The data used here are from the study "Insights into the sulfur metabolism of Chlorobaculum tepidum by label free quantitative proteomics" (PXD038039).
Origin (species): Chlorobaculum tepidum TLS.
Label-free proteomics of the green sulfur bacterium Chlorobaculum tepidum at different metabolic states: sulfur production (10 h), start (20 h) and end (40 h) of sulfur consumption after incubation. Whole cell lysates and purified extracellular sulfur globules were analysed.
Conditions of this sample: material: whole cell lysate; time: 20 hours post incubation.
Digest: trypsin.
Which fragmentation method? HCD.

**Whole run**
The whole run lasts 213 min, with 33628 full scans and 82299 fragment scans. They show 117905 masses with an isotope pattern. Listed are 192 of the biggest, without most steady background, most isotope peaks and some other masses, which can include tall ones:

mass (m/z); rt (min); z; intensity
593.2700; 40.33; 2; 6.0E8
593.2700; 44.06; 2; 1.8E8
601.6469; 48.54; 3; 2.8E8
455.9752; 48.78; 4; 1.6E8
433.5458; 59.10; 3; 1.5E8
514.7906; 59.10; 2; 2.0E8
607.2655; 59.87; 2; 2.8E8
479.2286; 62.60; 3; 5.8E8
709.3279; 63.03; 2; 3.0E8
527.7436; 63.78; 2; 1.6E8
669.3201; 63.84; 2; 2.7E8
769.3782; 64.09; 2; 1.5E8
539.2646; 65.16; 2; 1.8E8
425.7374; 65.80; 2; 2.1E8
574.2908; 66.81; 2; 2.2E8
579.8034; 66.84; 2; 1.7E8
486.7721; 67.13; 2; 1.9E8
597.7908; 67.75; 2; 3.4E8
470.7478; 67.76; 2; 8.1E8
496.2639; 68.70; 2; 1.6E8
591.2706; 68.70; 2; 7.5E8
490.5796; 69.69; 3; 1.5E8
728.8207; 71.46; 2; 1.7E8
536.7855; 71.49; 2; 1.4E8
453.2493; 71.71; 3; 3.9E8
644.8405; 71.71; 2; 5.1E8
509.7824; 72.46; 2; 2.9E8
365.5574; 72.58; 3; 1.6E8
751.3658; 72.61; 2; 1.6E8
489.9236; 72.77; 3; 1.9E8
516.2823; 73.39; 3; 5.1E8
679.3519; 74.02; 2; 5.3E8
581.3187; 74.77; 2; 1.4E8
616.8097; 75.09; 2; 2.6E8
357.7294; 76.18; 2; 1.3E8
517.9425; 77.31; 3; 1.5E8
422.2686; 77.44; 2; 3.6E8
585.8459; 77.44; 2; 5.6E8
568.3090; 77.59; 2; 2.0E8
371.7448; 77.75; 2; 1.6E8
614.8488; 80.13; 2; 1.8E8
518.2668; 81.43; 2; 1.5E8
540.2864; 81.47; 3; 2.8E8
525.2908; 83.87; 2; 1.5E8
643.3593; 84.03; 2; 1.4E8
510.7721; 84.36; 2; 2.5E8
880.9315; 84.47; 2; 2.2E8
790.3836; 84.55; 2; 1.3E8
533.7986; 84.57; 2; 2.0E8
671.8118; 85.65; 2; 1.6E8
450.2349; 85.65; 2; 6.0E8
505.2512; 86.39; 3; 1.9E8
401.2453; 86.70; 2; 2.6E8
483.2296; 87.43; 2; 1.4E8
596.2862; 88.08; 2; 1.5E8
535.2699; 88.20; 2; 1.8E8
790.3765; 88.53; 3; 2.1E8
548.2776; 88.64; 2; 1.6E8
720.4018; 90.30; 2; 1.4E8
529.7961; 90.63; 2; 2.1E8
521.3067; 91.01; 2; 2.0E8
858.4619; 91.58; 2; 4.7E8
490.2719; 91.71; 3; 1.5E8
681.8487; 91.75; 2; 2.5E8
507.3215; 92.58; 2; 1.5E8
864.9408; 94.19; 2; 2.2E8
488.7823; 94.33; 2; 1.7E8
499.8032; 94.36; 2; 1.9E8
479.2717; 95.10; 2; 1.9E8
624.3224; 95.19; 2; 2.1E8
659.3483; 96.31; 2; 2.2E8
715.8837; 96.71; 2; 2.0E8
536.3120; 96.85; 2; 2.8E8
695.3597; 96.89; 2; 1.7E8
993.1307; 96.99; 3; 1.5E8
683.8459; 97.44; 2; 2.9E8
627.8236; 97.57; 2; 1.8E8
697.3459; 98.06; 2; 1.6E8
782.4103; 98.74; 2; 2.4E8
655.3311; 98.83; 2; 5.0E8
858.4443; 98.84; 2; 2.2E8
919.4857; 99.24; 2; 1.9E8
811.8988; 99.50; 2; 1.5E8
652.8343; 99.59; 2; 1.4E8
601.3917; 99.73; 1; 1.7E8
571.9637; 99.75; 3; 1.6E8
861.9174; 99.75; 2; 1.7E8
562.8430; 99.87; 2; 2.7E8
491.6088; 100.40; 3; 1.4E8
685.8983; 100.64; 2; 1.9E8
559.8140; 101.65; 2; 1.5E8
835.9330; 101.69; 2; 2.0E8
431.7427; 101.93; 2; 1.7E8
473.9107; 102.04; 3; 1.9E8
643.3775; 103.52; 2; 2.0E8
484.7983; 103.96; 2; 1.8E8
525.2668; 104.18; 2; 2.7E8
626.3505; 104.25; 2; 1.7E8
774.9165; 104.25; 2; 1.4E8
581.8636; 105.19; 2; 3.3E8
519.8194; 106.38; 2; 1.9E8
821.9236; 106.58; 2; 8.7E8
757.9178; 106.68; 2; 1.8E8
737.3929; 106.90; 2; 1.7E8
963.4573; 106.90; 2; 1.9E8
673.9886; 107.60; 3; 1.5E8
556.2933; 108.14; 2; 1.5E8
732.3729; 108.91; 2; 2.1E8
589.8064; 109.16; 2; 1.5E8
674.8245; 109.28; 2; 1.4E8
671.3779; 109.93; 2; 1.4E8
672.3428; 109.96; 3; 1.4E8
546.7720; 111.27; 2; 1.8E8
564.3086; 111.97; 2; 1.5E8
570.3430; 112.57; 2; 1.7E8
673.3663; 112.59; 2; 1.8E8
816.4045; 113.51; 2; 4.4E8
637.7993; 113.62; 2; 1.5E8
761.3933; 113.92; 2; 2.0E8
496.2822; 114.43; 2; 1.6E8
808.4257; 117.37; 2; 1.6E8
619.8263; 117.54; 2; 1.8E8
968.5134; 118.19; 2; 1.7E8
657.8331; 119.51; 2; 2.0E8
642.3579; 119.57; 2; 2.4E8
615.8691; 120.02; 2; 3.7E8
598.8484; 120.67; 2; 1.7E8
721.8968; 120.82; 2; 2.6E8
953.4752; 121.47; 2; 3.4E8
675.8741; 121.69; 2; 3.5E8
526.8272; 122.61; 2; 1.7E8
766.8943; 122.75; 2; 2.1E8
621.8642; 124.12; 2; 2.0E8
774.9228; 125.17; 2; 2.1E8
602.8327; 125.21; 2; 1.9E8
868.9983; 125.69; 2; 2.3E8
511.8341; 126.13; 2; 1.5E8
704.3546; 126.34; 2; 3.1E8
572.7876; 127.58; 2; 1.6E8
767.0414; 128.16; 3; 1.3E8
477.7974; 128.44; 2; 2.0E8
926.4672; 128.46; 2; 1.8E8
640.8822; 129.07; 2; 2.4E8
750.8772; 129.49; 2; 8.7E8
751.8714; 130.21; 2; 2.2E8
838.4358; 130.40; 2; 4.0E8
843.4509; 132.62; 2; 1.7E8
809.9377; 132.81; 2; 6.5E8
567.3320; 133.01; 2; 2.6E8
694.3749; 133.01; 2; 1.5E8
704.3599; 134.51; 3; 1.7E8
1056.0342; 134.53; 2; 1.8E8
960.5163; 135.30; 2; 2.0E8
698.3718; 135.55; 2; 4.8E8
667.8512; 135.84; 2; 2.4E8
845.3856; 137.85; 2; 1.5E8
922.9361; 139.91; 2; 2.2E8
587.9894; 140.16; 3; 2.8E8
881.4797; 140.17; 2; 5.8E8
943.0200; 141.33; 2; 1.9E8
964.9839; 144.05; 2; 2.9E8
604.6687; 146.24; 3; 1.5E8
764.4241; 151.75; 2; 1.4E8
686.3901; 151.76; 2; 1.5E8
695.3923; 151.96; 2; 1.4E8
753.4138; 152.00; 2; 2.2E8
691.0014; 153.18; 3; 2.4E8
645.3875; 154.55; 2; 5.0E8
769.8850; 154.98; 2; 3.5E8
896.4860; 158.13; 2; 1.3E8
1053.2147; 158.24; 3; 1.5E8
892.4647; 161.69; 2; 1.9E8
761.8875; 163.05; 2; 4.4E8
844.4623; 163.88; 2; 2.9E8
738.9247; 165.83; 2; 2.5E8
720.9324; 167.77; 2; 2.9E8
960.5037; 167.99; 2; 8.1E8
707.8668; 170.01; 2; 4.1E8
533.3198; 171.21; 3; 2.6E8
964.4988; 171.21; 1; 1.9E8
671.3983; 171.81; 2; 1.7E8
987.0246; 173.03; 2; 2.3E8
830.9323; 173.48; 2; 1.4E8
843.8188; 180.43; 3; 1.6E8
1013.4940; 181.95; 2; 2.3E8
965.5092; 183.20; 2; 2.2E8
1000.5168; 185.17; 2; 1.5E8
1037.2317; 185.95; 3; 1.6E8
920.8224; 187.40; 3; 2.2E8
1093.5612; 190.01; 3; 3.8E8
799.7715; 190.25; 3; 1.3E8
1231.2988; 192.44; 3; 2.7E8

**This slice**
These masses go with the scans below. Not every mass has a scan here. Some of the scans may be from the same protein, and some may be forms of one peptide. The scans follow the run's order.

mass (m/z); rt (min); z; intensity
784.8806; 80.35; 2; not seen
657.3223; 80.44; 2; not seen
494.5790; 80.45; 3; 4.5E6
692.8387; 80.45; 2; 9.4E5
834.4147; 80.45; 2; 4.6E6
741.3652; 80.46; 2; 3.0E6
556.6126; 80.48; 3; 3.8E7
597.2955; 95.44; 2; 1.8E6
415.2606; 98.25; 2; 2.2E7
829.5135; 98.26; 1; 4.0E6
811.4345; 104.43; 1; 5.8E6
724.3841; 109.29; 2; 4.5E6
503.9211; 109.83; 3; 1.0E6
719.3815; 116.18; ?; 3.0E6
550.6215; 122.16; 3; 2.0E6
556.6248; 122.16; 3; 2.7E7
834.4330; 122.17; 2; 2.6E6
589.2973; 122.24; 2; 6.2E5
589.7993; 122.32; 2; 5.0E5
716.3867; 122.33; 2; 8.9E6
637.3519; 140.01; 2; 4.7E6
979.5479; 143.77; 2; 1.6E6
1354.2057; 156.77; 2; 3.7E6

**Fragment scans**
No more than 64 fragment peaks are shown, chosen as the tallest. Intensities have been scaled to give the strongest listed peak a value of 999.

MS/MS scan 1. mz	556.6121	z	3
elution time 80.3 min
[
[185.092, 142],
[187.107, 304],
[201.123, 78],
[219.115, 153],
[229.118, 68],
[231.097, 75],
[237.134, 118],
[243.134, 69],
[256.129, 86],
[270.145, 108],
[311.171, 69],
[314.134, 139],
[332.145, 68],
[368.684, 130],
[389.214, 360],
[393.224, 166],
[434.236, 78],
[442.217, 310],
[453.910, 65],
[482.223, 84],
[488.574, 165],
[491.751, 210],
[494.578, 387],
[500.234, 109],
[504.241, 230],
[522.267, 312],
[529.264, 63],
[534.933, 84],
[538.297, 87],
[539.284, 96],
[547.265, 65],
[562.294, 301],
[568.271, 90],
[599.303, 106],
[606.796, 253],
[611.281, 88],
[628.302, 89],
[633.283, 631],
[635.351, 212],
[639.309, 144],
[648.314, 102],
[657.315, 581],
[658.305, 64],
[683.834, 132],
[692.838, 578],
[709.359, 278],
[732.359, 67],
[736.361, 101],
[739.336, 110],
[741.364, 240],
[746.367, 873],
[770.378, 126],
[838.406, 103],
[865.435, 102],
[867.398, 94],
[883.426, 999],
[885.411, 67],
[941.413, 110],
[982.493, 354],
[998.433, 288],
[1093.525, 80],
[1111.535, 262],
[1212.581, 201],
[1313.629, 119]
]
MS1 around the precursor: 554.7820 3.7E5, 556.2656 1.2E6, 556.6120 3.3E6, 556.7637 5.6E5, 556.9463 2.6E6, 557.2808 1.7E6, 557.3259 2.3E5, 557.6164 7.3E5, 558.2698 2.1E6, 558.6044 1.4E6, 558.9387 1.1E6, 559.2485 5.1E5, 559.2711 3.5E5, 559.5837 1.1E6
Candidate: VSPATTEVHIEDVDR
Reliability: confident, 99%
Source protein: Dihydroxy-acid dehydratase (ilvD, Q8KER4)
Identified fragments:
[
[185.092, 142] int(SP),
[187.107, 304] b2,
[201.123, 78] int(EV-CO),
[219.115, 153] ?,
[229.118, 68] int(EV),
[231.097, 75] int(TE),
[237.134, 118] int(VH),
[243.134, 69] int(IE),
[256.129, 86] int(SPA),
[270.145, 108] int(PAT),
[311.171, 69] ?,
[314.134, 139] int(TTE-H2O),
[332.145, 68] int(TTE),
[368.684, 130] ?,
[389.214, 360] y3,
[393.224, 166] ?,
[434.236, 78] ?,
[442.217, 310] y7 2+,
[453.910, 65] ?,
[482.223, 84] ?,
[488.574, 165] ?,
[491.751, 210] y8 2+,
[494.578, 387] y13 3+,
[500.234, 109] int(PATTE),
[504.241, 230] y4,
[522.267, 312] ?,
[529.264, 63] ?,
[534.933, 84] ?,
[538.297, 87] ?,
[539.284, 96] b6-H2O,
[547.265, 65] y9-H2O 2+,
[562.294, 301] ?,
[568.271, 90] ?,
[599.303, 106] int(PATTEV),
[606.796, 253] y10 2+,
[611.281, 88] ?,
[628.302, 89] ?,
[633.283, 631] y5,
[635.351, 212] ?,
[639.309, 144] ?,
[648.314, 102] y11-H2O 2+,
[657.315, 581] y11 2+,
[658.305, 64] ?,
[683.834, 132] y12-H2O 2+,
[692.838, 578] y12 2+,
[709.359, 278] ?,
[732.359, 67] y13-H2O 2+,
[736.361, 101] ?,
[739.336, 110] ?,
[741.364, 240] y13 2+,
[746.367, 873] y6,
[770.378, 126] ?,
[838.406, 103] ?,
[865.435, 102] ?,
[867.398, 94] ?,
[883.426, 999] y7,
[885.411, 67] ?,
[941.413, 110] ?,
[982.493, 354] y8,
[998.433, 288] ?,
[1093.525, 80] y9-H2O,
[1111.535, 262] y9,
[1212.581, 201] y10,
[1313.629, 119] y11
]

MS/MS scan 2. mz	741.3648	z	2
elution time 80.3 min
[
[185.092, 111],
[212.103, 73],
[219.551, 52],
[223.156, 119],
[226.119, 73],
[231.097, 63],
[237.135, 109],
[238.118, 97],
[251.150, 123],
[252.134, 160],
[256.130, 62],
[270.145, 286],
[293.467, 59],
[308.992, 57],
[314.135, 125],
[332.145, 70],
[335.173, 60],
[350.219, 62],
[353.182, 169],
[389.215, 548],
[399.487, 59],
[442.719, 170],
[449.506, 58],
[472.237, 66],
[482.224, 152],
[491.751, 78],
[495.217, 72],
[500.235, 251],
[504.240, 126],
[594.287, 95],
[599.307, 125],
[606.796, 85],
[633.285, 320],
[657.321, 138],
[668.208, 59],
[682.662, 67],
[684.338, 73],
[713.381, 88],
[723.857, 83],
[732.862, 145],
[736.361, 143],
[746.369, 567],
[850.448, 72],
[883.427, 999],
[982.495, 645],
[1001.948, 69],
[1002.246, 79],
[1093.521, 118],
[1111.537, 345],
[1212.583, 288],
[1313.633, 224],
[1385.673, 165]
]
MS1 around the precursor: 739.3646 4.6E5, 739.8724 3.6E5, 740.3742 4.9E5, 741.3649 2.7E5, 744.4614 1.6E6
Against scan 1, this peptide measures about 186.10 Da lighter. The two peak together, so the shorter may have broken off the longer in the ion source. The peaks in common include scan 1's y7, y8, y8 2+, y9, y10, y10 2+, y11 and y11 2+.
Candidate: PATTEVHIEDVDR
Reliability: confident, 99%
Source protein: Dihydroxy-acid dehydratase (ilvD, Q8KER4)
Identified fragments:
[
[185.092, 111] ?,
[212.103, 73] ?,
[219.551, 52] ?,
[223.156, 119] int(HI-CO),
[226.119, 73] ?,
[231.097, 63] int(TE),
[237.135, 109] int(VH),
[238.118, 97] ?,
[251.150, 123] int(HI),
[252.134, 160] b3-H2O,
[256.130, 62] ?,
[270.145, 286] b3,
[293.467, 59] ?,
[308.992, 57] ?,
[314.135, 125] int(TTE-H2O),
[332.145, 70] int(TTE),
[335.173, 60] ?,
[350.219, 62] int(VHI),
[353.182, 169] b4-H2O,
[389.215, 548] y3,
[399.487, 59] ?,
[442.719, 170] ?,
[449.506, 58] ?,
[472.237, 66] a5,
[482.224, 152] b5-H2O,
[491.751, 78] y8 2+,
[495.217, 72] int(HIED),
[500.235, 251] b5,
[504.240, 126] y4,
[594.287, 95] ?,
[599.307, 125] b6,
[606.796, 85] y10 2+,
[633.285, 320] y5,
[657.321, 138] y11 2+,
[668.208, 59] ?,
[682.662, 67] ?,
[684.338, 73] ?,
[713.381, 88] ?,
[723.857, 83] ?,
[732.862, 145] ?,
[736.361, 143] b7,
[746.369, 567] y6,
[850.448, 72] ?,
[883.427, 999] y7,
[982.495, 645] y8,
[1001.948, 69] ?,
[1002.246, 79] ?,
[1093.521, 118] b10,
[1111.537, 345] y9,
[1212.583, 288] y10,
[1313.633, 224] y11,
[1385.673, 165] ?
]

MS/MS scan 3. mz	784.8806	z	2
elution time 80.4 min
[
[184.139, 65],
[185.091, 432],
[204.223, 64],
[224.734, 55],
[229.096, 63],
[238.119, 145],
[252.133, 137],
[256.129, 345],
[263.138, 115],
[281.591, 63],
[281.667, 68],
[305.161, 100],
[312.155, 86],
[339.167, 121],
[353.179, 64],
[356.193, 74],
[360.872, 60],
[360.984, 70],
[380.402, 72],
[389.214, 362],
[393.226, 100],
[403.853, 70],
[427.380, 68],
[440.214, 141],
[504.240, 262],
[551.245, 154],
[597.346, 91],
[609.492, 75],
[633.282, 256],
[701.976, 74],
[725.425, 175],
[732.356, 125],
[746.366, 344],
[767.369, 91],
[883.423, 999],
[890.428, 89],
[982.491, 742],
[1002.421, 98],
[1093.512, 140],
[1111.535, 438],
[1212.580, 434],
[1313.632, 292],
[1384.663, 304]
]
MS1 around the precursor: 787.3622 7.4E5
Compared with scan 2, the neutral mass is about 87.03 Da heavier. The peaks in common include scan 2's y4, y5, y6, y7, y8, y9, y10 and y11.
Candidate: SPATTEVHIEDVDR
Reliability: confident, 99%
Source protein: Dihydroxy-acid dehydratase (ilvD, Q8KER4)
Identified fragments:
[
[184.139, 65] ?,
[185.091, 432] b2,
[204.223, 64] ?,
[224.734, 55] ?,
[229.096, 63] ?,
[238.119, 145] b3-H2O,
[252.133, 137] ?,
[256.129, 345] b3,
[263.138, 115] ?,
[281.591, 63] ?,
[281.667, 68] ?,
[305.161, 100] ?,
[312.155, 86] ?,
[339.167, 121] b4-H2O,
[353.179, 64] ?,
[356.193, 74] ?,
[360.872, 60] ?,
[360.984, 70] ?,
[380.402, 72] ?,
[389.214, 362] y3,
[393.226, 100] ?,
[403.853, 70] ?,
[427.380, 68] ?,
[440.214, 141] b5-H2O,
[504.240, 262] y4,
[551.245, 154] ?,
[597.346, 91] ?,
[609.492, 75] ?,
[633.282, 256] y5,
[701.976, 74] ?,
[725.425, 175] ?,
[732.356, 125] y13-H2O 2+,
[746.366, 344] y6,
[767.369, 91] ?,
[883.423, 999] y7,
[890.428, 89] ?,
[982.491, 742] y8,
[1002.421, 98] ?,
[1093.512, 140] ?,
[1111.535, 438] y9,
[1212.580, 434] y10,
[1313.632, 292] y11,
[1384.663, 304] y12
]

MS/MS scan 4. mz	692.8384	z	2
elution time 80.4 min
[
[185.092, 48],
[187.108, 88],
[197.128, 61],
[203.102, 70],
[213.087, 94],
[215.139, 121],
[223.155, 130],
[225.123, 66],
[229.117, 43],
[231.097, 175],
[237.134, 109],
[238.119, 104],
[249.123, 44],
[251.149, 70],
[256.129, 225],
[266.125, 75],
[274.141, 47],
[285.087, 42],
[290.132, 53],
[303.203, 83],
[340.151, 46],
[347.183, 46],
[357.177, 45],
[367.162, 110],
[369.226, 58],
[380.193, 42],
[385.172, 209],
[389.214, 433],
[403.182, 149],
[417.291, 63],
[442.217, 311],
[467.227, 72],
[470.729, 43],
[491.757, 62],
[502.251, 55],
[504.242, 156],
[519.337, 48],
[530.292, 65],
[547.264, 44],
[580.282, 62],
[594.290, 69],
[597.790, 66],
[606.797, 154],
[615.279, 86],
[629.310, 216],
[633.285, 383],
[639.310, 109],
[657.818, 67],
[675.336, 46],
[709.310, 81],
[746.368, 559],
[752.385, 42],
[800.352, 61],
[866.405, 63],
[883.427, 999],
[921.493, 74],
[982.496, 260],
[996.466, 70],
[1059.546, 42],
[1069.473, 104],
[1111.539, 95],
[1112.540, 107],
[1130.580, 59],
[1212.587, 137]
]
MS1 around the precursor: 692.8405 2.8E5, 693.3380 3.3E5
Against scan 2, this peptide measures about 97.05 Da lighter. The two peak together, so the shorter may have broken off the longer in the ion source. Shared peaks include scan 2's y4, y5, y6, y7, y8, y9, y10 and y10 2+. Shifted by that mass: that scan's b5 to 403.182 (b4 here), b6 to 502.251 (b5 here), b7 to 639.310 (b6 here), b10 to 996.466 (b9 here).
Candidate: ATTEVHIEDVDR
Reliability: confident, 99%
Source protein: Dihydroxy-acid dehydratase (ilvD, Q8KER4)
Identified fragments:
[
[185.092, 48] int(TT-H2O),
[187.108, 88] ?,
[197.128, 61] ?,
[203.102, 70] int(TT),
[213.087, 94] int(TE-H2O),
[215.139, 121] ?,
[223.155, 130] int(HI-CO),
[225.123, 66] ?,
[229.117, 43] int(EV),
[231.097, 175] int(TE),
[237.134, 109] int(VH),
[238.119, 104] ?,
[249.123, 44] ?,
[251.149, 70] int(HI),
[256.129, 225] b3-H2O,
[266.125, 75] ?,
[274.141, 47] b3,
[285.087, 42] ?,
[290.132, 53] ?,
[303.203, 83] ?,
[340.151, 46] ?,
[347.183, 46] ?,
[357.177, 45] ?,
[367.162, 110] ?,
[369.226, 58] ?,
[380.193, 42] int(HIE),
[385.172, 209] b4-H2O,
[389.214, 433] y3,
[403.182, 149] b4,
[417.291, 63] ?,
[442.217, 311] y7 2+,
[467.227, 72] int(TEVH),
[470.729, 43] ?,
[491.757, 62] ?,
[502.251, 55] b5,
[504.242, 156] y4,
[519.337, 48] ?,
[530.292, 65] ?,
[547.264, 44] y9-H2O 2+,
[580.282, 62] ?,
[594.290, 69] ?,
[597.790, 66] y10-H2O 2+,
[606.797, 154] y10 2+,
[615.279, 86] y5-H2O,
[629.310, 216] ?,
[633.285, 383] y5,
[639.310, 109] b6,
[657.818, 67] ?,
[675.336, 46] ?,
[709.310, 81] ?,
[746.368, 559] y6,
[752.385, 42] ?,
[800.352, 61] ?,
[866.405, 63] y7-NH3,
[883.427, 999] y7,
[921.493, 74] ?,
[982.496, 260] y8,
[996.466, 70] b9,
[1059.546, 42] ?,
[1069.473, 104] ?,
[1111.539, 95] y9,
[1112.540, 107] y9 13C,
[1130.580, 59] ?,
[1212.587, 137] y10
]

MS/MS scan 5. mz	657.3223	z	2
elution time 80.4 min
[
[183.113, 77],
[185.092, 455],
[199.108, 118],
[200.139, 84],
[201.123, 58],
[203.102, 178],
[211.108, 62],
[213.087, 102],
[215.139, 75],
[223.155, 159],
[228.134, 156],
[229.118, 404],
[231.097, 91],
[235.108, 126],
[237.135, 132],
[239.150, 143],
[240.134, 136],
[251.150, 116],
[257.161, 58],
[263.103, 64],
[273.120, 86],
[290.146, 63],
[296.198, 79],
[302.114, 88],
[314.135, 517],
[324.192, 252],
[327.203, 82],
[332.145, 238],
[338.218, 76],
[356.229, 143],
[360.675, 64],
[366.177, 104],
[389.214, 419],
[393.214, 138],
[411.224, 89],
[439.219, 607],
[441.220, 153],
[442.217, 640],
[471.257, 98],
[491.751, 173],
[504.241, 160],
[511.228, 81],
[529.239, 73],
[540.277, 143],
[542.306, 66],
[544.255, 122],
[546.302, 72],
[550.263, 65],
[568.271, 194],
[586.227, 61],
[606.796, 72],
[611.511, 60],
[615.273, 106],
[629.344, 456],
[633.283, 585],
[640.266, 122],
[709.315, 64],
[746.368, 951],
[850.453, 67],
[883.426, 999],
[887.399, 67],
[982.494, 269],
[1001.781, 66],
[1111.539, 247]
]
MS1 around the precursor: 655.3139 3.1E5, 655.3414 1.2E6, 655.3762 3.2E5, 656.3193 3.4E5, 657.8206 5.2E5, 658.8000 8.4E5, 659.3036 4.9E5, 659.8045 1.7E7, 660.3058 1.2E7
Relative to scan 4, the neutral mass is about 71.03 Da lighter. Shared peaks include that scan's y4, y5, y6, y7, y7 2+, y8, y9 and y10 2+. Shifted by that mass: scan 4's b3 to 203.102 (b2 here), b4 to 332.145 (b3 here), b6 to 568.271 (b5 here).
Candidate: TTEVHIEDVDR
Reliability: confident, 99%
Source protein: Dihydroxy-acid dehydratase (ilvD, Q8KER4)
Identified fragments:
[
[183.113, 77] ?,
[185.092, 455] b2-H2O,
[199.108, 118] ?,
[200.139, 84] ?,
[201.123, 58] int(EV-CO),
[203.102, 178] b2,
[211.108, 62] int(EV-H2O),
[213.087, 102] int(TE-H2O),
[215.139, 75] ?,
[223.155, 159] int(HI-CO),
[228.134, 156] ?,
[229.118, 404] int(EV),
[231.097, 91] int(TE),
[235.108, 126] ?,
[237.135, 132] int(VH),
[239.150, 143] ?,
[240.134, 136] ?,
[251.150, 116] int(HI),
[257.161, 58] ?,
[263.103, 64] ?,
[273.120, 86] y2-NH3,
[290.146, 63] y2,
[296.198, 79] ?,
[302.114, 88] ?,
[314.135, 517] b3-H2O,
[324.192, 252] ?,
[327.203, 82] ?,
[332.145, 238] b3,
[338.218, 76] ?,
[356.229, 143] ?,
[360.675, 64] ?,
[366.177, 104] int(EVH),
[389.214, 419] y3,
[393.214, 138] ?,
[411.224, 89] ?,
[439.219, 607] ?,
[441.220, 153] ?,
[442.217, 640] y7 2+,
[471.257, 98] ?,
[491.751, 173] y8 2+,
[504.241, 160] y4,
[511.228, 81] ?,
[529.239, 73] ?,
[540.277, 143] a5,
[542.306, 66] ?,
[544.255, 122] ?,
[546.302, 72] ?,
[550.263, 65] b5-H2O,
[568.271, 194] b5,
[586.227, 61] ?,
[606.796, 72] y10 2+,
[611.511, 60] ?,
[615.273, 106] y5-H2O,
[629.344, 456] ?,
[633.283, 585] y5,
[640.266, 122] ?,
[709.315, 64] ?,
[746.368, 951] y6,
[850.453, 67] ?,
[883.426, 999] y7,
[887.399, 67] ?,
[982.494, 269] y8,
[1001.781, 66] ?,
[1111.539, 247] y9
]

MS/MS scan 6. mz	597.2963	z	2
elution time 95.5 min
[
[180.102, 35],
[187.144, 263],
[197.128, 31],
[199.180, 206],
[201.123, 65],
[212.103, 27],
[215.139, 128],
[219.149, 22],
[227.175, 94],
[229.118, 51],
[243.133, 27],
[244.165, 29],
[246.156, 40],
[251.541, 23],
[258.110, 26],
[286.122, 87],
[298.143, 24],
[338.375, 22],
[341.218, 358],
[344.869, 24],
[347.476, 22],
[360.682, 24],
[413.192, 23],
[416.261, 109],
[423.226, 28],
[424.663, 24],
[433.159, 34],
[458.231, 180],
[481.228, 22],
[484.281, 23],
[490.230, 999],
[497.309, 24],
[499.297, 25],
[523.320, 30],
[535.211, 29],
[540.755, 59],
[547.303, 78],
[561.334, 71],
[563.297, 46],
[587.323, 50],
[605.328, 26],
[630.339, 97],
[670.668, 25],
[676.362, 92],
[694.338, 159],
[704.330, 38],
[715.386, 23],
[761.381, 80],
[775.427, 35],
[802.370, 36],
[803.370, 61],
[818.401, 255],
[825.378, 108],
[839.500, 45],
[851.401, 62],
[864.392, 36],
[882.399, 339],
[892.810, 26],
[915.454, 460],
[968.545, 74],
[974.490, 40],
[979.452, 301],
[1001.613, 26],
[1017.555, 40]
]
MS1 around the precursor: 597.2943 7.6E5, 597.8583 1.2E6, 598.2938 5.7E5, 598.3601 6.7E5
Candidate: ITPGMM(+15.99)MGALR
Reliability: possible, 50%
Lower-ranked matches: ITPGMMM(+15.99)GALR (possible, 45%)
The peaks do not settle the modification site.
Source protein: Dihydroxy-acid dehydratase (ilvD, Q8KER4)
Identified fragments (best match):
[
[180.102, 35] ?,
[187.144, 263] a2,
[197.128, 31] b2-H2O,
[199.180, 206] ?,
[201.123, 65] ?,
[212.103, 27] ?,
[215.139, 128] b2,
[219.149, 22] ?,
[227.175, 94] ?,
[229.118, 51] ?,
[243.133, 27] ?,
[244.165, 29] ?,
[246.156, 40] ?,
[251.541, 23] ?,
[258.110, 26] ?,
[286.122, 87] int(PGM),
[298.143, 24] ?,
[338.375, 22] ?,
[341.218, 358] ?,
[344.869, 24] ?,
[347.476, 22] ?,
[360.682, 24] ?,
[413.192, 23] y7 2+,
[416.261, 109] y4,
[423.226, 28] ?,
[424.663, 24] ?,
[433.159, 34] int(PGMM(+15.99)),
[458.231, 180] y9-CH4SO 2+,
[481.228, 22] ?,
[484.281, 23] ?,
[490.230, 999] y9 2+,
[497.309, 24] ?,
[499.297, 25] ?,
[523.320, 30] ?,
[535.211, 29] ?,
[540.755, 59] y10 2+,
[547.303, 78] y5,
[561.334, 71] ?,
[563.297, 46] ?,
[587.323, 50] ?,
[605.328, 26] ?,
[630.339, 97] y6-CH4SO,
[670.668, 25] ?,
[676.362, 92] ?,
[694.338, 159] y6,
[704.330, 38] ?,
[715.386, 23] ?,
[761.381, 80] y7-CH4SO,
[775.427, 35] ?,
[802.370, 36] ?,
[803.370, 61] ?,
[818.401, 255] y8-CH4SO,
[825.378, 108] y7,
[839.500, 45] ?,
[851.401, 62] ?,
[864.392, 36] ?,
[882.399, 339] y8,
[892.810, 26] ?,
[915.454, 460] y9-CH4SO,
[968.545, 74] ?,
[974.490, 40] ?,
[979.452, 301] y9,
[1001.613, 26] ?,
[1017.555, 40] ?
]
Looks chimeric with: ILEGSVVGVPPK [z=2] - 227.175 b2, 244.165 y2, 341.218 y3, 497.309 y5, 839.500 y9, 968.545 y10

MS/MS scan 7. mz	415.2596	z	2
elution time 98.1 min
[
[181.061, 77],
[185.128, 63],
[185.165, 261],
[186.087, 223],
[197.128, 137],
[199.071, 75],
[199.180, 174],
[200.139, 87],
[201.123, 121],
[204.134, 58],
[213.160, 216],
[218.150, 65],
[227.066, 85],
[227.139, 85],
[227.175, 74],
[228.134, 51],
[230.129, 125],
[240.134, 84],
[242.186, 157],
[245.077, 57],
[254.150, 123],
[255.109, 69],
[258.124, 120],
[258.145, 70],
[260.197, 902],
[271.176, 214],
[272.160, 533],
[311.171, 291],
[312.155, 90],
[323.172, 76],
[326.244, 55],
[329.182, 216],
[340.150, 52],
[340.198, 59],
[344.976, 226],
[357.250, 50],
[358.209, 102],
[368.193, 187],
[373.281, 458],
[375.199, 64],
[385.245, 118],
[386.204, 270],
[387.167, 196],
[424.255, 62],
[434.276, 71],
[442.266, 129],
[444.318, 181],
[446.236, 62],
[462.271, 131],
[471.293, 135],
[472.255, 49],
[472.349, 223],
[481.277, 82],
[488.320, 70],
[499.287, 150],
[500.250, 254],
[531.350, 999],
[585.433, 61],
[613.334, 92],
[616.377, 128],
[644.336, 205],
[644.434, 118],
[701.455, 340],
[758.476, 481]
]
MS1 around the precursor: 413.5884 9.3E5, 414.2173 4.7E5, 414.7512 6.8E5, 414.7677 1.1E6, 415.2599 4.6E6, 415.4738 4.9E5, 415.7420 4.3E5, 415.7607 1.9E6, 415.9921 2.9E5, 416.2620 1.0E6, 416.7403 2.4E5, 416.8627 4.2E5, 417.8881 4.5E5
Candidate: AGGISAILK
Reliability: confident, 99%
Source protein: Dihydroxy-acid dehydratase (ilvD, Q8KER4)
Identified fragments:
[
[181.061, 77] ?,
[185.128, 63] ?,
[185.165, 261] ?,
[186.087, 223] b3,
[197.128, 137] ?,
[199.071, 75] ?,
[199.180, 174] ?,
[200.139, 87] ?,
[201.123, 121] ?,
[204.134, 58] ?,
[213.160, 216] ?,
[218.150, 65] ?,
[227.066, 85] ?,
[227.139, 85] ?,
[227.175, 74] ?,
[228.134, 51] int(GGI),
[230.129, 125] ?,
[240.134, 84] int(GIS-H2O),
[242.186, 157] y2-H2O,
[245.077, 57] ?,
[254.150, 123] int(ISA-H2O),
[255.109, 69] ?,
[258.124, 120] ?,
[258.145, 70] int(GIS),
[260.197, 902] y2,
[271.176, 214] ?,
[272.160, 533] int(ISA),
[311.171, 291] ?,
[312.155, 90] ?,
[323.172, 76] ?,
[326.244, 55] ?,
[329.182, 216] int(GISA),
[340.150, 52] ?,
[340.198, 59] ?,
[344.976, 226] ?,
[357.250, 50] ?,
[358.209, 102] a5,
[368.193, 187] b5-H2O,
[373.281, 458] y3,
[375.199, 64] ?,
[385.245, 118] int(ISAI),
[386.204, 270] b5,
[387.167, 196] ?,
[424.255, 62] ?,
[434.276, 71] ?,
[442.266, 129] ?,
[444.318, 181] y4,
[446.236, 62] ?,
[462.271, 131] ?,
[471.293, 135] ?,
[472.255, 49] ?,
[472.349, 223] ?,
[481.277, 82] ?,
[488.320, 70] ?,
[499.287, 150] ?,
[500.250, 254] ?,
[531.350, 999] y5,
[585.433, 61] ?,
[613.334, 92] ?,
[616.377, 128] ?,
[644.336, 205] ?,
[644.434, 118] y6,
[701.455, 340] y7,
[758.476, 481] y8
]

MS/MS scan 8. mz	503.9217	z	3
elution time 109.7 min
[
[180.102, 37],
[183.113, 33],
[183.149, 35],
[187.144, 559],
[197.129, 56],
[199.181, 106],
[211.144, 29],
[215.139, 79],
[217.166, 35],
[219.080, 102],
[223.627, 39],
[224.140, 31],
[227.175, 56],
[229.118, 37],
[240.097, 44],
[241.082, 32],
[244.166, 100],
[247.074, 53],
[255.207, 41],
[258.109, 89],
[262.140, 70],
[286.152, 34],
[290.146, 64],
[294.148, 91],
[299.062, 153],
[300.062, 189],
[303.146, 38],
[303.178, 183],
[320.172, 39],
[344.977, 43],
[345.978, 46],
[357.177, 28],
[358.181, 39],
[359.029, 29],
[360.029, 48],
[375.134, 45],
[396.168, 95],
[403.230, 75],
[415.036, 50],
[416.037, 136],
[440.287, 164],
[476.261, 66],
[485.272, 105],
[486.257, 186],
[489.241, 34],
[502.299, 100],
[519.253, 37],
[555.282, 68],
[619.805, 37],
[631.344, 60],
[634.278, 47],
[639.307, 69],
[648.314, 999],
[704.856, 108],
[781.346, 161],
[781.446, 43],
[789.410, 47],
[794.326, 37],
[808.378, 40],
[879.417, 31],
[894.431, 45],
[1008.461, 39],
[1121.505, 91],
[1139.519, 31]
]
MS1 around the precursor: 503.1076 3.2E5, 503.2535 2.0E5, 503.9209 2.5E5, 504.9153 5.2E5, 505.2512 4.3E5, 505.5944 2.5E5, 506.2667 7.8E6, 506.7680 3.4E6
Candidate: TLGENIASAEVLDR and a sodium ion in place of a proton (+21.982 Da), position not fixed by the fragments
Reliability: probable, 90%
Source protein: Dihydroxy-acid dehydratase (ilvD, Q8KER4)
Identified fragments:
[
[180.102, 37] ?,
[183.113, 33] ?,
[183.149, 35] ?,
[187.144, 559] a2,
[197.129, 56] b2-H2O,
[199.181, 106] ?,
[211.144, 29] ?,
[215.139, 79] b2,
[217.166, 35] ?,
[219.080, 102] ?,
[223.627, 39] ?,
[224.140, 31] ?,
[227.175, 56] ?,
[229.118, 37] int(EV),
[240.097, 44] ?,
[241.082, 32] ?,
[244.166, 100] a3,
[247.074, 53] ?,
[255.207, 41] ?,
[258.109, 89] ?,
[262.140, 70] ?,
[286.152, 34] ?,
[290.146, 64] y2,
[294.148, 91] ?,
[299.062, 153] ?,
[300.062, 189] ?,
[303.146, 38] ?,
[303.178, 183] ?,
[320.172, 39] ?,
[344.977, 43] ?,
[345.978, 46] ?,
[357.177, 28] ?,
[358.181, 39] ?,
[359.029, 29] ?,
[360.029, 48] ?,
[375.134, 45] ?,
[396.168, 95] ?,
[403.230, 75] y3,
[415.036, 50] ?,
[416.037, 136] ?,
[440.287, 164] ?,
[476.261, 66] ?,
[485.272, 105] y4-NH3,
[486.257, 186] ?,
[489.241, 34] ?,
[502.299, 100] y4,
[519.253, 37] ?,
[555.282, 68] ?,
[619.805, 37] y11 2+,
[631.344, 60] y5,
[634.278, 47] ?,
[639.307, 69] y12-H2O 2+,
[648.314, 999] y12 2+,
[704.856, 108] y13 2+,
[781.346, 161] ?,
[781.446, 43] ?,
[789.410, 47] y7,
[794.326, 37] ?,
[808.378, 40] b8,
[879.417, 31] b9,
[894.431, 45] ?,
[1008.461, 39] b10,
[1121.505, 91] ?,
[1139.519, 31] ?
]

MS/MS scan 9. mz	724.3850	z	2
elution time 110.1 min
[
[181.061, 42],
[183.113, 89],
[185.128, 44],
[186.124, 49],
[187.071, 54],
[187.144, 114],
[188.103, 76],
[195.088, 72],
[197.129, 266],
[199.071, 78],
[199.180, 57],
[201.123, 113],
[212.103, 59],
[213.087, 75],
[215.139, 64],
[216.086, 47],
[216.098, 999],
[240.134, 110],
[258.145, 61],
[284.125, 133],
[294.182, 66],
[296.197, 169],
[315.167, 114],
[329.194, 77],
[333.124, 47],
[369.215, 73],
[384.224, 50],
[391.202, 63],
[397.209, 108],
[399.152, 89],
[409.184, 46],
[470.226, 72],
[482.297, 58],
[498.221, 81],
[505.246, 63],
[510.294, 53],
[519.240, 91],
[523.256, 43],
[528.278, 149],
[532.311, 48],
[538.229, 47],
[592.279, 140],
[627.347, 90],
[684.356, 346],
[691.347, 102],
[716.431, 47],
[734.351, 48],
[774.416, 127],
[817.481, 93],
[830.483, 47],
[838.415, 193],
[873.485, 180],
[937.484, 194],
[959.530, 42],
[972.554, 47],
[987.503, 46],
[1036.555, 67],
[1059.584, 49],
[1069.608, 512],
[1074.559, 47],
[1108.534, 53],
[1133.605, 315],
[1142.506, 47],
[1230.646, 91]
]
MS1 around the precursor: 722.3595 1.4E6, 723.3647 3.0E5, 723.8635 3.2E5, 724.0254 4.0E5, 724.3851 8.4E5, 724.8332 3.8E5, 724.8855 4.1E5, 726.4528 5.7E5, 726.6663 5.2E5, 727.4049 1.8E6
Candidate: TNVPVVFVSGGPM(+15.99)K
Reliability: confident, 99%
Source protein: Dihydroxy-acid dehydratase (ilvD, Q8KER4)
Identified fragments:
[
[181.061, 42] ?,
[183.113, 89] ?,
[185.128, 44] ?,
[186.124, 49] ?,
[187.071, 54] ?,
[187.144, 114] ?,
[188.103, 76] a2,
[195.088, 72] ?,
[197.129, 266] ?,
[199.071, 78] b2-NH3,
[199.180, 57] ?,
[201.123, 113] ?,
[212.103, 59] int(GGP),
[213.087, 75] ?,
[215.139, 64] ?,
[216.086, 47] ?,
[216.098, 999] b2,
[240.134, 110] ?,
[258.145, 61] ?,
[284.125, 133] ?,
[294.182, 66] ?,
[296.197, 169] int(VPV),
[315.167, 114] b3,
[329.194, 77] ?,
[333.124, 47] ?,
[369.215, 73] ?,
[384.224, 50] y4-CH4SO,
[391.202, 63] y3,
[397.209, 108] ?,
[399.152, 89] ?,
[409.184, 46] ?,
[470.226, 72] ?,
[482.297, 58] ?,
[498.221, 81] ?,
[505.246, 63] y5,
[510.294, 53] ?,
[519.240, 91] ?,
[523.256, 43] ?,
[528.278, 149] y6-CH4SO,
[532.311, 48] ?,
[538.229, 47] ?,
[592.279, 140] y6,
[627.347, 90] y7-CH4SO,
[684.356, 346] ?,
[691.347, 102] y7,
[716.431, 47] ?,
[734.351, 48] ?,
[774.416, 127] y8-CH4SO,
[817.481, 93] ?,
[830.483, 47] ?,
[838.415, 193] y8,
[873.485, 180] y9-CH4SO,
[937.484, 194] y9,
[959.530, 42] ?,
[972.554, 47] y10-CH4SO,
[987.503, 46] ?,
[1036.555, 67] y10,
[1059.584, 49] ?,
[1069.608, 512] y11-CH4SO,
[1074.559, 47] ?,
[1108.534, 53] ?,
[1133.605, 315] y11,
[1142.506, 47] ?,
[1230.646, 91] ?
]

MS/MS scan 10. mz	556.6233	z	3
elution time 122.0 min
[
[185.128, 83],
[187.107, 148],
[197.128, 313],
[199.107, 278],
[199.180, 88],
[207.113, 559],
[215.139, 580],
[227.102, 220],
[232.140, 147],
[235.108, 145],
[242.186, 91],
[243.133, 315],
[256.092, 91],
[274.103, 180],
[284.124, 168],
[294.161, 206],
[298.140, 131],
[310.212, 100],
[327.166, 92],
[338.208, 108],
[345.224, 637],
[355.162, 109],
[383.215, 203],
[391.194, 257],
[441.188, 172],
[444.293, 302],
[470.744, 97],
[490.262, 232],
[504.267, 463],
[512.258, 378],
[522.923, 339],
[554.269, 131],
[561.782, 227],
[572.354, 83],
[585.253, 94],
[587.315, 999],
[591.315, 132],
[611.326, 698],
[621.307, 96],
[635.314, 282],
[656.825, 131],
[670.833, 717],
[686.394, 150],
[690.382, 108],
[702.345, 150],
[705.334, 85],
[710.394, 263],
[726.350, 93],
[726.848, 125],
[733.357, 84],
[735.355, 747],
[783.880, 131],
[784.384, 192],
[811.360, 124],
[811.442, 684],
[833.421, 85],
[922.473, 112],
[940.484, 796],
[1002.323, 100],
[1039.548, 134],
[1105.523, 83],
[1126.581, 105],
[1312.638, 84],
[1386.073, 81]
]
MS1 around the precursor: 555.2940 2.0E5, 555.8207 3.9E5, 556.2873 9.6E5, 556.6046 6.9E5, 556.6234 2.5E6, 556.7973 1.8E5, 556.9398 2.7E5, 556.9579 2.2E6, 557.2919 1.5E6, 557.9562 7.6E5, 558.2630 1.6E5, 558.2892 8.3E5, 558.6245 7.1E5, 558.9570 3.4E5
Candidate: ELIADSVETVVEAHR
Reliability: confident, 99%
Source protein: Dihydroxy-acid dehydratase (ilvD, Q8KER4)
Identified fragments:
[
[185.128, 83] ?,
[187.107, 148] ?,
[197.128, 313] ?,
[199.107, 278] ?,
[199.180, 88] ?,
[207.113, 559] ?,
[215.139, 580] a2,
[227.102, 220] ?,
[232.140, 147] ?,
[235.108, 145] ?,
[242.186, 91] ?,
[243.133, 315] b2,
[256.092, 91] int(ADS-H2O),
[274.103, 180] int(ADS),
[284.124, 168] ?,
[294.161, 206] ?,
[298.140, 131] ?,
[310.212, 100] ?,
[327.166, 92] ?,
[338.208, 108] b3-H2O,
[345.224, 637] ?,
[355.162, 109] ?,
[383.215, 203] y3,
[391.194, 257] ?,
[441.188, 172] ?,
[444.293, 302] ?,
[470.744, 97] y8 2+,
[490.262, 232] ?,
[504.267, 463] ?,
[512.258, 378] y4,
[522.923, 339] ?,
[554.269, 131] ?,
[561.782, 227] ?,
[572.354, 83] ?,
[585.253, 94] ?,
[587.315, 999] ?,
[591.315, 132] ?,
[611.326, 698] y5,
[621.307, 96] y11 2+,
[635.314, 282] ?,
[656.825, 131] y12 2+,
[670.833, 717] ?,
[686.394, 150] ?,
[690.382, 108] ?,
[702.345, 150] ?,
[705.334, 85] ?,
[710.394, 263] y6,
[726.350, 93] ?,
[726.848, 125] ?,
[733.357, 84] ?,
[735.355, 747] ?,
[783.880, 131] ?,
[784.384, 192] ?,
[811.360, 124] ?,
[811.442, 684] y7,
[833.421, 85] ?,
[922.473, 112] y8-H2O,
[940.484, 796] y8,
[1002.323, 100] ?,
[1039.548, 134] y9,
[1105.523, 83] ?,
[1126.581, 105] y10,
[1312.638, 84] y12,
[1386.073, 81] ?
]
Looks chimeric with: SFIKDVQFDPVTDR [z=3] - 235.108 b2, 391.194 y3, 490.262 y4, 587.315 y5, 591.315 b5, 690.382 b6, 702.345 y6

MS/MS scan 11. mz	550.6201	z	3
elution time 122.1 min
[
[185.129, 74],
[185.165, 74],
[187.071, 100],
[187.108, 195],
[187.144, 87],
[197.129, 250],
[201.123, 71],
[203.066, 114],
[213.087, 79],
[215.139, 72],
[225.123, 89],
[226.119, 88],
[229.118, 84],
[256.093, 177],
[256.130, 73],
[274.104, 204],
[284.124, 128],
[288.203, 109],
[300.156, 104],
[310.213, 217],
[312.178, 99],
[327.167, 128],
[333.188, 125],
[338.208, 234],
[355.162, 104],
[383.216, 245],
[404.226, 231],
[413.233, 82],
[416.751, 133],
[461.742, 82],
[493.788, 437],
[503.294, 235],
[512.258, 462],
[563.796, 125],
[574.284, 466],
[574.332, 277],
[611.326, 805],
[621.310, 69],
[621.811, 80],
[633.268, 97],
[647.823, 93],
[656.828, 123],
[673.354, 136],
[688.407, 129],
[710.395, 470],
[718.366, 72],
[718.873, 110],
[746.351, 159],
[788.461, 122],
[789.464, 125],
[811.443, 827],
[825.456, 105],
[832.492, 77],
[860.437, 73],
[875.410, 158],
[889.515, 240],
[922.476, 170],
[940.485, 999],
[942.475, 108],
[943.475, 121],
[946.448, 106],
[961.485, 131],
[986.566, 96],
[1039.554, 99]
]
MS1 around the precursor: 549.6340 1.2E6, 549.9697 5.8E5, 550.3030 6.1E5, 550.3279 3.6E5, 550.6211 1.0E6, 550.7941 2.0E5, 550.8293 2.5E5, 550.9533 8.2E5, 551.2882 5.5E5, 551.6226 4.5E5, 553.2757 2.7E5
Relative to scan 10, this peptide measures about 18.01 Da lighter. Recurring here: scan 10's y4, y5, y6, y7, y8, y9, y11 2+ and y12 2+. Shifted by that mass: that scan's b2 to 225.123.
Candidate: (-18.01)-ELIADSVETVVEAHR
Reliability: likely, 70%
Source protein: Dihydroxy-acid dehydratase (ilvD, Q8KER4), if the peptide is right
Identified fragments:
[
[185.129, 74] int(IA),
[185.165, 74] ?,
[187.071, 100] int(AD),
[187.108, 195] int(SV),
[187.144, 87] ?,
[197.129, 250] a2,
[201.123, 71] int(TV),
[203.066, 114] int(DS),
[213.087, 79] ?,
[215.139, 72] ?,
[225.123, 89] b2,
[226.119, 88] ?,
[229.118, 84] int(VE),
[256.093, 177] int(ADS-H2O),
[256.130, 73] ?,
[274.104, 204] int(ADS),
[284.124, 128] ?,
[288.203, 109] ?,
[300.156, 104] int(IAD),
[310.213, 217] a3,
[312.178, 99] y2,
[327.167, 128] ?,
[333.188, 125] ?,
[338.208, 234] b3,
[355.162, 104] ?,
[383.216, 245] y3,
[404.226, 231] ?,
[413.233, 82] ?,
[416.751, 133] ?,
[461.742, 82] y8-H2O 2+,
[493.788, 437] ?,
[503.294, 235] ?,
[512.258, 462] y4,
[563.796, 125] y10 2+,
[574.284, 466] ?,
[574.332, 277] ?,
[611.326, 805] y5,
[621.310, 69] y11 2+,
[621.811, 80] y11 2+ 13C,
[633.268, 97] ?,
[647.823, 93] y12-H2O 2+,
[656.828, 123] y12 2+,
[673.354, 136] ?,
[688.407, 129] ?,
[710.395, 470] y6,
[718.366, 72] ?,
[718.873, 110] ?,
[746.351, 159] ?,
[788.461, 122] ?,
[789.464, 125] ?,
[811.443, 827] y7,
[825.456, 105] ?,
[832.492, 77] ?,
[860.437, 73] ?,
[875.410, 158] ?,
[889.515, 240] ?,
[922.476, 170] y8-H2O,
[940.485, 999] y8,
[942.475, 108] ?,
[943.475, 121] ?,
[946.448, 106] ?,
[961.485, 131] ?,
[986.566, 96] ?,
[1039.554, 99] y9
]

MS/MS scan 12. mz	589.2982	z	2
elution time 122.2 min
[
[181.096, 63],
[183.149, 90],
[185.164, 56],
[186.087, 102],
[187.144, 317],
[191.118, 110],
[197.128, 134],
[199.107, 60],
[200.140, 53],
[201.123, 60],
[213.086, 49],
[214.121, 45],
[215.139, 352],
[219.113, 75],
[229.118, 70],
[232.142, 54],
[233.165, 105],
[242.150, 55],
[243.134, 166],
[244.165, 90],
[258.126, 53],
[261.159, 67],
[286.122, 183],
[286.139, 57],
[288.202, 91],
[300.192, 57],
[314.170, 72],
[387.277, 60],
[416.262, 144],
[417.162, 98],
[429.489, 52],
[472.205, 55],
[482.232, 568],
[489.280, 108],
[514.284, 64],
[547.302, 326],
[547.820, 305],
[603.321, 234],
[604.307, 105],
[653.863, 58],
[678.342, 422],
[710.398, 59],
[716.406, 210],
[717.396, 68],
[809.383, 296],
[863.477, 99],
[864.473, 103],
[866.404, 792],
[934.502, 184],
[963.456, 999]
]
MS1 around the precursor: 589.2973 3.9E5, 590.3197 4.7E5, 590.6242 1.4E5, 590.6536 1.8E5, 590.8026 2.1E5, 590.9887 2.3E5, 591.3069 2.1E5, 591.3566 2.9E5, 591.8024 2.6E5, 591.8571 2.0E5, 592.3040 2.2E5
Candidate: ITPGMMMGALR
Reliability: confident, 99%
Source protein: Dihydroxy-acid dehydratase (ilvD, Q8KER4)
Identified fragments:
[
[181.096, 63] int(TP-H2O),
[183.149, 90] ?,
[185.164, 56] ?,
[186.087, 102] ?,
[187.144, 317] a2,
[191.118, 110] ?,
[197.128, 134] b2-H2O,
[199.107, 60] int(TP),
[200.140, 53] ?,
[201.123, 60] ?,
[213.086, 49] ?,
[214.121, 45] ?,
[215.139, 352] b2,
[219.113, 75] ?,
[229.118, 70] ?,
[232.142, 54] ?,
[233.165, 105] ?,
[242.150, 55] int(GAL),
[243.134, 166] ?,
[244.165, 90] ?,
[258.126, 53] ?,
[261.159, 67] ?,
[286.122, 183] int(PGM),
[286.139, 57] ?,
[288.202, 91] y2,
[300.192, 57] ?,
[314.170, 72] ?,
[387.277, 60] ?,
[416.262, 144] y4,
[417.162, 98] int(PGMM),
[429.489, 52] ?,
[472.205, 55] ?,
[482.232, 568] y9 2+,
[489.280, 108] ?,
[514.284, 64] ?,
[547.302, 326] y5,
[547.820, 305] ?,
[603.321, 234] ?,
[604.307, 105] ?,
[653.863, 58] ?,
[678.342, 422] y6,
[710.398, 59] ?,
[716.406, 210] ?,
[717.396, 68] ?,
[809.383, 296] y7,
[863.477, 99] ?,
[864.473, 103] ?,
[866.404, 792] y8,
[934.502, 184] ?,
[963.456, 999] y9
]

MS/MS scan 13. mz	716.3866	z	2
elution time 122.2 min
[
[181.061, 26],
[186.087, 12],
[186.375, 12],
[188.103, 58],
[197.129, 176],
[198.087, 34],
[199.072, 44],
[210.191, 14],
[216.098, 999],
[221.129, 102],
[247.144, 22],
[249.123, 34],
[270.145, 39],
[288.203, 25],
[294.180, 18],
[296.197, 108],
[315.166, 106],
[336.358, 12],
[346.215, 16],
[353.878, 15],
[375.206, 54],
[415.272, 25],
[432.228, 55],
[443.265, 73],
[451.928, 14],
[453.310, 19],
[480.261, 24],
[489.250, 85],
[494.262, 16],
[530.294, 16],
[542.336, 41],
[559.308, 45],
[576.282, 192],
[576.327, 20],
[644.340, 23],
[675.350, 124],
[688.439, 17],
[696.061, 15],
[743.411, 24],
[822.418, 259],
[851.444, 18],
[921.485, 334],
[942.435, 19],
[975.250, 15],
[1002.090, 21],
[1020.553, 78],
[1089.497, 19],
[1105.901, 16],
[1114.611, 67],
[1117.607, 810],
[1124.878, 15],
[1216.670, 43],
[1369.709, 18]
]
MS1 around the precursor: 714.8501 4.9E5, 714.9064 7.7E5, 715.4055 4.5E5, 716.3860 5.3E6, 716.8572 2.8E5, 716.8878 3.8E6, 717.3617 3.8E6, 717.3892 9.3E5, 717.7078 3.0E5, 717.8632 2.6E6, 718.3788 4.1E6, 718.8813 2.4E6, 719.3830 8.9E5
Against scan 9, this peptide measures about 16.00 Da lighter. Shared peaks include that scan's b2 and b3. Shifted by that mass: scan 9's y3 to 375.206, y5 to 489.250, y6 to 576.282, y7 to 675.350, y8 to 822.418.
Candidate: TNVPVVFVSGGPMK
Reliability: confident, 99%
Source protein: Dihydroxy-acid dehydratase (ilvD, Q8KER4)
Identified fragments:
[
[181.061, 26] ?,
[186.087, 12] ?,
[186.375, 12] ?,
[188.103, 58] a2,
[197.129, 176] int(VP),
[198.087, 34] b2-H2O,
[199.072, 44] b2-NH3,
[210.191, 14] ?,
[216.098, 999] b2,
[221.129, 102] ?,
[247.144, 22] int(VF),
[249.123, 34] ?,
[270.145, 39] ?,
[288.203, 25] ?,
[294.180, 18] ?,
[296.197, 108] int(VPV),
[315.166, 106] b3,
[336.358, 12] ?,
[346.215, 16] int(VVF),
[353.878, 15] ?,
[375.206, 54] y3,
[415.272, 25] ?,
[432.228, 55] y4,
[443.265, 73] int(PVVF),
[451.928, 14] ?,
[453.310, 19] ?,
[480.261, 24] ?,
[489.250, 85] y5,
[494.262, 16] b5-NH3,
[530.294, 16] ?,
[542.336, 41] int(PVVFV),
[559.308, 45] y11 2+,
[576.282, 192] y6,
[576.327, 20] ?,
[644.340, 23] ?,
[675.350, 124] y7,
[688.439, 17] ?,
[696.061, 15] ?,
[743.411, 24] ?,
[822.418, 259] y8,
[851.444, 18] ?,
[921.485, 334] y9,
[942.435, 19] ?,
[975.250, 15] ?,
[1002.090, 21] ?,
[1020.553, 78] y10,
[1089.497, 19] ?,
[1105.901, 16] ?,
[1114.611, 67] ?,
[1117.607, 810] y11,
[1124.878, 15] ?,
[1216.670, 43] y12,
[1369.709, 18] ?
]

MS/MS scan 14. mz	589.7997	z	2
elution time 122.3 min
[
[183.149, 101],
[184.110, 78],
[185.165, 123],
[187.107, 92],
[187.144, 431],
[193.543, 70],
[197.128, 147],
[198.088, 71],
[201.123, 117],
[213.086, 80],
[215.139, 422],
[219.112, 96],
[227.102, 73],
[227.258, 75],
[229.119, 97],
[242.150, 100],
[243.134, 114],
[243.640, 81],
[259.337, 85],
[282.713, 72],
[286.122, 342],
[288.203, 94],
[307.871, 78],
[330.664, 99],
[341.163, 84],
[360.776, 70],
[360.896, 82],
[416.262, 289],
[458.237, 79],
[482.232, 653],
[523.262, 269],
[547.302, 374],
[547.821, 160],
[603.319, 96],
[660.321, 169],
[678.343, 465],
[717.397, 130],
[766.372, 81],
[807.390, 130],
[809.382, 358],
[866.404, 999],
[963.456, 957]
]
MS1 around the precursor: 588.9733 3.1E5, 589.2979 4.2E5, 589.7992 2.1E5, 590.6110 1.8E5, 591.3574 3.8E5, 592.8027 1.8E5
Candidate: ITPGMMMGALR at M+1
Reliability: confident, 99%
Source protein: Dihydroxy-acid dehydratase (ilvD, Q8KER4)
Identified fragments:
[
[183.149, 101] ?,
[184.110, 78] ?,
[185.165, 123] ?,
[187.107, 92] ?,
[187.144, 431] a2,
[193.543, 70] ?,
[197.128, 147] b2-H2O,
[198.088, 71] ?,
[201.123, 117] ?,
[213.086, 80] ?,
[215.139, 422] b2,
[219.112, 96] ?,
[227.102, 73] ?,
[227.258, 75] ?,
[229.119, 97] ?,
[242.150, 100] int(GAL),
[243.134, 114] ?,
[243.640, 81] ?,
[259.337, 85] ?,
[282.713, 72] ?,
[286.122, 342] int(PGM),
[288.203, 94] y2,
[307.871, 78] ?,
[330.664, 99] ?,
[341.163, 84] ?,
[360.776, 70] ?,
[360.896, 82] ?,
[416.262, 289] y4,
[458.237, 79] ?,
[482.232, 653] y9 2+,
[523.262, 269] ?,
[547.302, 374] y5,
[547.821, 160] ?,
[603.319, 96] ?,
[660.321, 169] ?,
[678.343, 465] y6,
[717.397, 130] ?,
[766.372, 81] ?,
[807.390, 130] ?,
[809.382, 358] y7,
[866.404, 999] y8,
[963.456, 957] y9
]

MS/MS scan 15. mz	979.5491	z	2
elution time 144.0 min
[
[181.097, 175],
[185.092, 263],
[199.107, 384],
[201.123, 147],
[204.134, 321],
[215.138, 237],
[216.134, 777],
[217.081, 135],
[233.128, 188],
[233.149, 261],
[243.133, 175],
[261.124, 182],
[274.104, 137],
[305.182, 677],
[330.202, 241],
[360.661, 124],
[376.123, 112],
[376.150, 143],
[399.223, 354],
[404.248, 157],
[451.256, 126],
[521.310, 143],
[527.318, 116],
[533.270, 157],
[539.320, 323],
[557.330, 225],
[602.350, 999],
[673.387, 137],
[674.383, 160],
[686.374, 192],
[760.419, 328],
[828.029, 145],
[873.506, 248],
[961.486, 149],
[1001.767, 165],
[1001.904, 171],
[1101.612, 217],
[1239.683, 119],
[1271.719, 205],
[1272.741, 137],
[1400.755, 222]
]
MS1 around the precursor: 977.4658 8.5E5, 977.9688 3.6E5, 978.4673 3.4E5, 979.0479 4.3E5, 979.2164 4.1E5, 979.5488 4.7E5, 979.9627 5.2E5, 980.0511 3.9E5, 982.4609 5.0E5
Candidate: ELSKVEGLLDLSAPTVTGK at M+1
Reliability: confident, 99%
Source protein: Dihydroxy-acid dehydratase (ilvD, Q8KER4)
Identified fragments:
[
[181.097, 175] int(PT-H2O),
[185.092, 263] ?,
[199.107, 384] int(PT),
[201.123, 147] int(LS),
[204.134, 321] y2,
[215.138, 237] a2,
[216.134, 777] int(SK),
[217.081, 135] ?,
[233.128, 188] ?,
[233.149, 261] ?,
[243.133, 175] b2,
[261.124, 182] ?,
[274.104, 137] ?,
[305.182, 677] y3,
[330.202, 241] ?,
[360.661, 124] ?,
[376.123, 112] ?,
[376.150, 143] ?,
[399.223, 354] int(VEGL),
[404.248, 157] y4,
[451.256, 126] ?,
[521.310, 143] ?,
[527.318, 116] ?,
[533.270, 157] ?,
[539.320, 323] b5-H2O,
[557.330, 225] b5,
[602.350, 999] y6,
[673.387, 137] y7,
[674.383, 160] ?,
[686.374, 192] b6,
[760.419, 328] y8,
[828.029, 145] ?,
[873.506, 248] y9,
[961.486, 149] ?,
[1001.767, 165] ?,
[1001.904, 171] ?,
[1101.612, 217] y11,
[1239.683, 119] ?,
[1271.719, 205] y13,
[1272.741, 137] ?,
[1400.755, 222] y14
]

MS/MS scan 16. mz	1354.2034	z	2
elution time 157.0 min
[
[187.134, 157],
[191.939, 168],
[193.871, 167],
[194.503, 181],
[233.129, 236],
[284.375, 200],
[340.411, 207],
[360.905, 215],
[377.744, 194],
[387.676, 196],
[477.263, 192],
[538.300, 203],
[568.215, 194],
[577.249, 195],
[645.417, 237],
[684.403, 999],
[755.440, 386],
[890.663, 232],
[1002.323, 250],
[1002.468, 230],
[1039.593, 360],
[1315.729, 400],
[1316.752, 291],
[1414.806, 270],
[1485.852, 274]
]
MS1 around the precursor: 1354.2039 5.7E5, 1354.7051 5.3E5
Candidate: SVEEPYSTTGGLAVLYGNLAPNGAVVK at M+1
Reliability: possible, 60%
Source protein: Dihydroxy-acid dehydratase (ilvD, Q8KER4), if the peptide is right
Identified fragments:
[
[187.134, 157] ?,
[191.939, 168] ?,
[193.871, 167] ?,
[194.503, 181] ?,
[233.129, 236] ?,
[284.375, 200] ?,
[340.411, 207] ?,
[360.905, 215] ?,
[377.744, 194] ?,
[387.676, 196] ?,
[477.263, 192] ?,
[538.300, 203] int(PNGAVV),
[568.215, 194] ?,
[577.249, 195] ?,
[645.417, 237] ?,
[684.403, 999] y7,
[755.440, 386] y8,
[890.663, 232] ?,
[1002.323, 250] ?,
[1002.468, 230] ?,
[1039.593, 360] y11,
[1315.729, 400] y13,
[1316.752, 291] ?,
[1414.806, 270] y14,
[1485.852, 274] y15
]

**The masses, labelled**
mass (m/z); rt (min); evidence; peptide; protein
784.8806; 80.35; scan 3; SPATTEVHIEDVDR; ilvD
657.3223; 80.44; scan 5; TTEVHIEDVDR; ilvD
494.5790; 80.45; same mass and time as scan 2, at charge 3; PATTEVHIEDVDR; ilvD
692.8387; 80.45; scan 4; ATTEVHIEDVDR; ilvD
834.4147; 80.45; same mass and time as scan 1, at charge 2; VSPATTEVHIEDVDR; ilvD
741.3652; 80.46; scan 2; PATTEVHIEDVDR; ilvD
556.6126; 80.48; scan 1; VSPATTEVHIEDVDR; ilvD
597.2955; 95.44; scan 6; ITPGMM(+15.99)MGALR (site uncertain); ilvD
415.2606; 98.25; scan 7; AGGISAILK; ilvD
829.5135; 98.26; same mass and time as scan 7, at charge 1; AGGISAILK; ilvD
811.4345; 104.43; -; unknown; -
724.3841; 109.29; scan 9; TNVPVVFVSGGPM(+15.99)K; ilvD
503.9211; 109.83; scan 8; TLGENIASAEVLDR + a sodium ion in place of a proton (+21.982 Da) (site open); ilvD
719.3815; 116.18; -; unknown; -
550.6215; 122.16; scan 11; (-18.01)-ELIADSVETVVEAHR (uncertain); ilvD, if the peptide is right
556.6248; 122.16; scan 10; ELIADSVETVVEAHR; ilvD
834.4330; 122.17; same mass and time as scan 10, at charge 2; ELIADSVETVVEAHR; ilvD
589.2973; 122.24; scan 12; ITPGMMMGALR; ilvD
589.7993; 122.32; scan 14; ITPGMMMGALR at M+1; ilvD
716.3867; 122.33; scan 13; TNVPVVFVSGGPMK; ilvD
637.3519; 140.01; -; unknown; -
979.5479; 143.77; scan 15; ELSKVEGLLDLSAPTVTGK at M+1; ilvD
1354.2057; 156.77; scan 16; SVEEPYSTTGGLAVLYGNLAPNGAVVK at M+1 (uncertain); ilvD, if the peptide is right

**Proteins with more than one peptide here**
- Scans 1, 2, 3, 4, 5, 6, 7, 8, 9, 10, 12, 13, 14 and 15: 11 peptides of Dihydroxy-acid dehydratase (ilvD, Q8KER4). These scans cover residues 97-111, 124-148 and 306-362 of its 560 residues. Scans 11 and 16 may belong here too.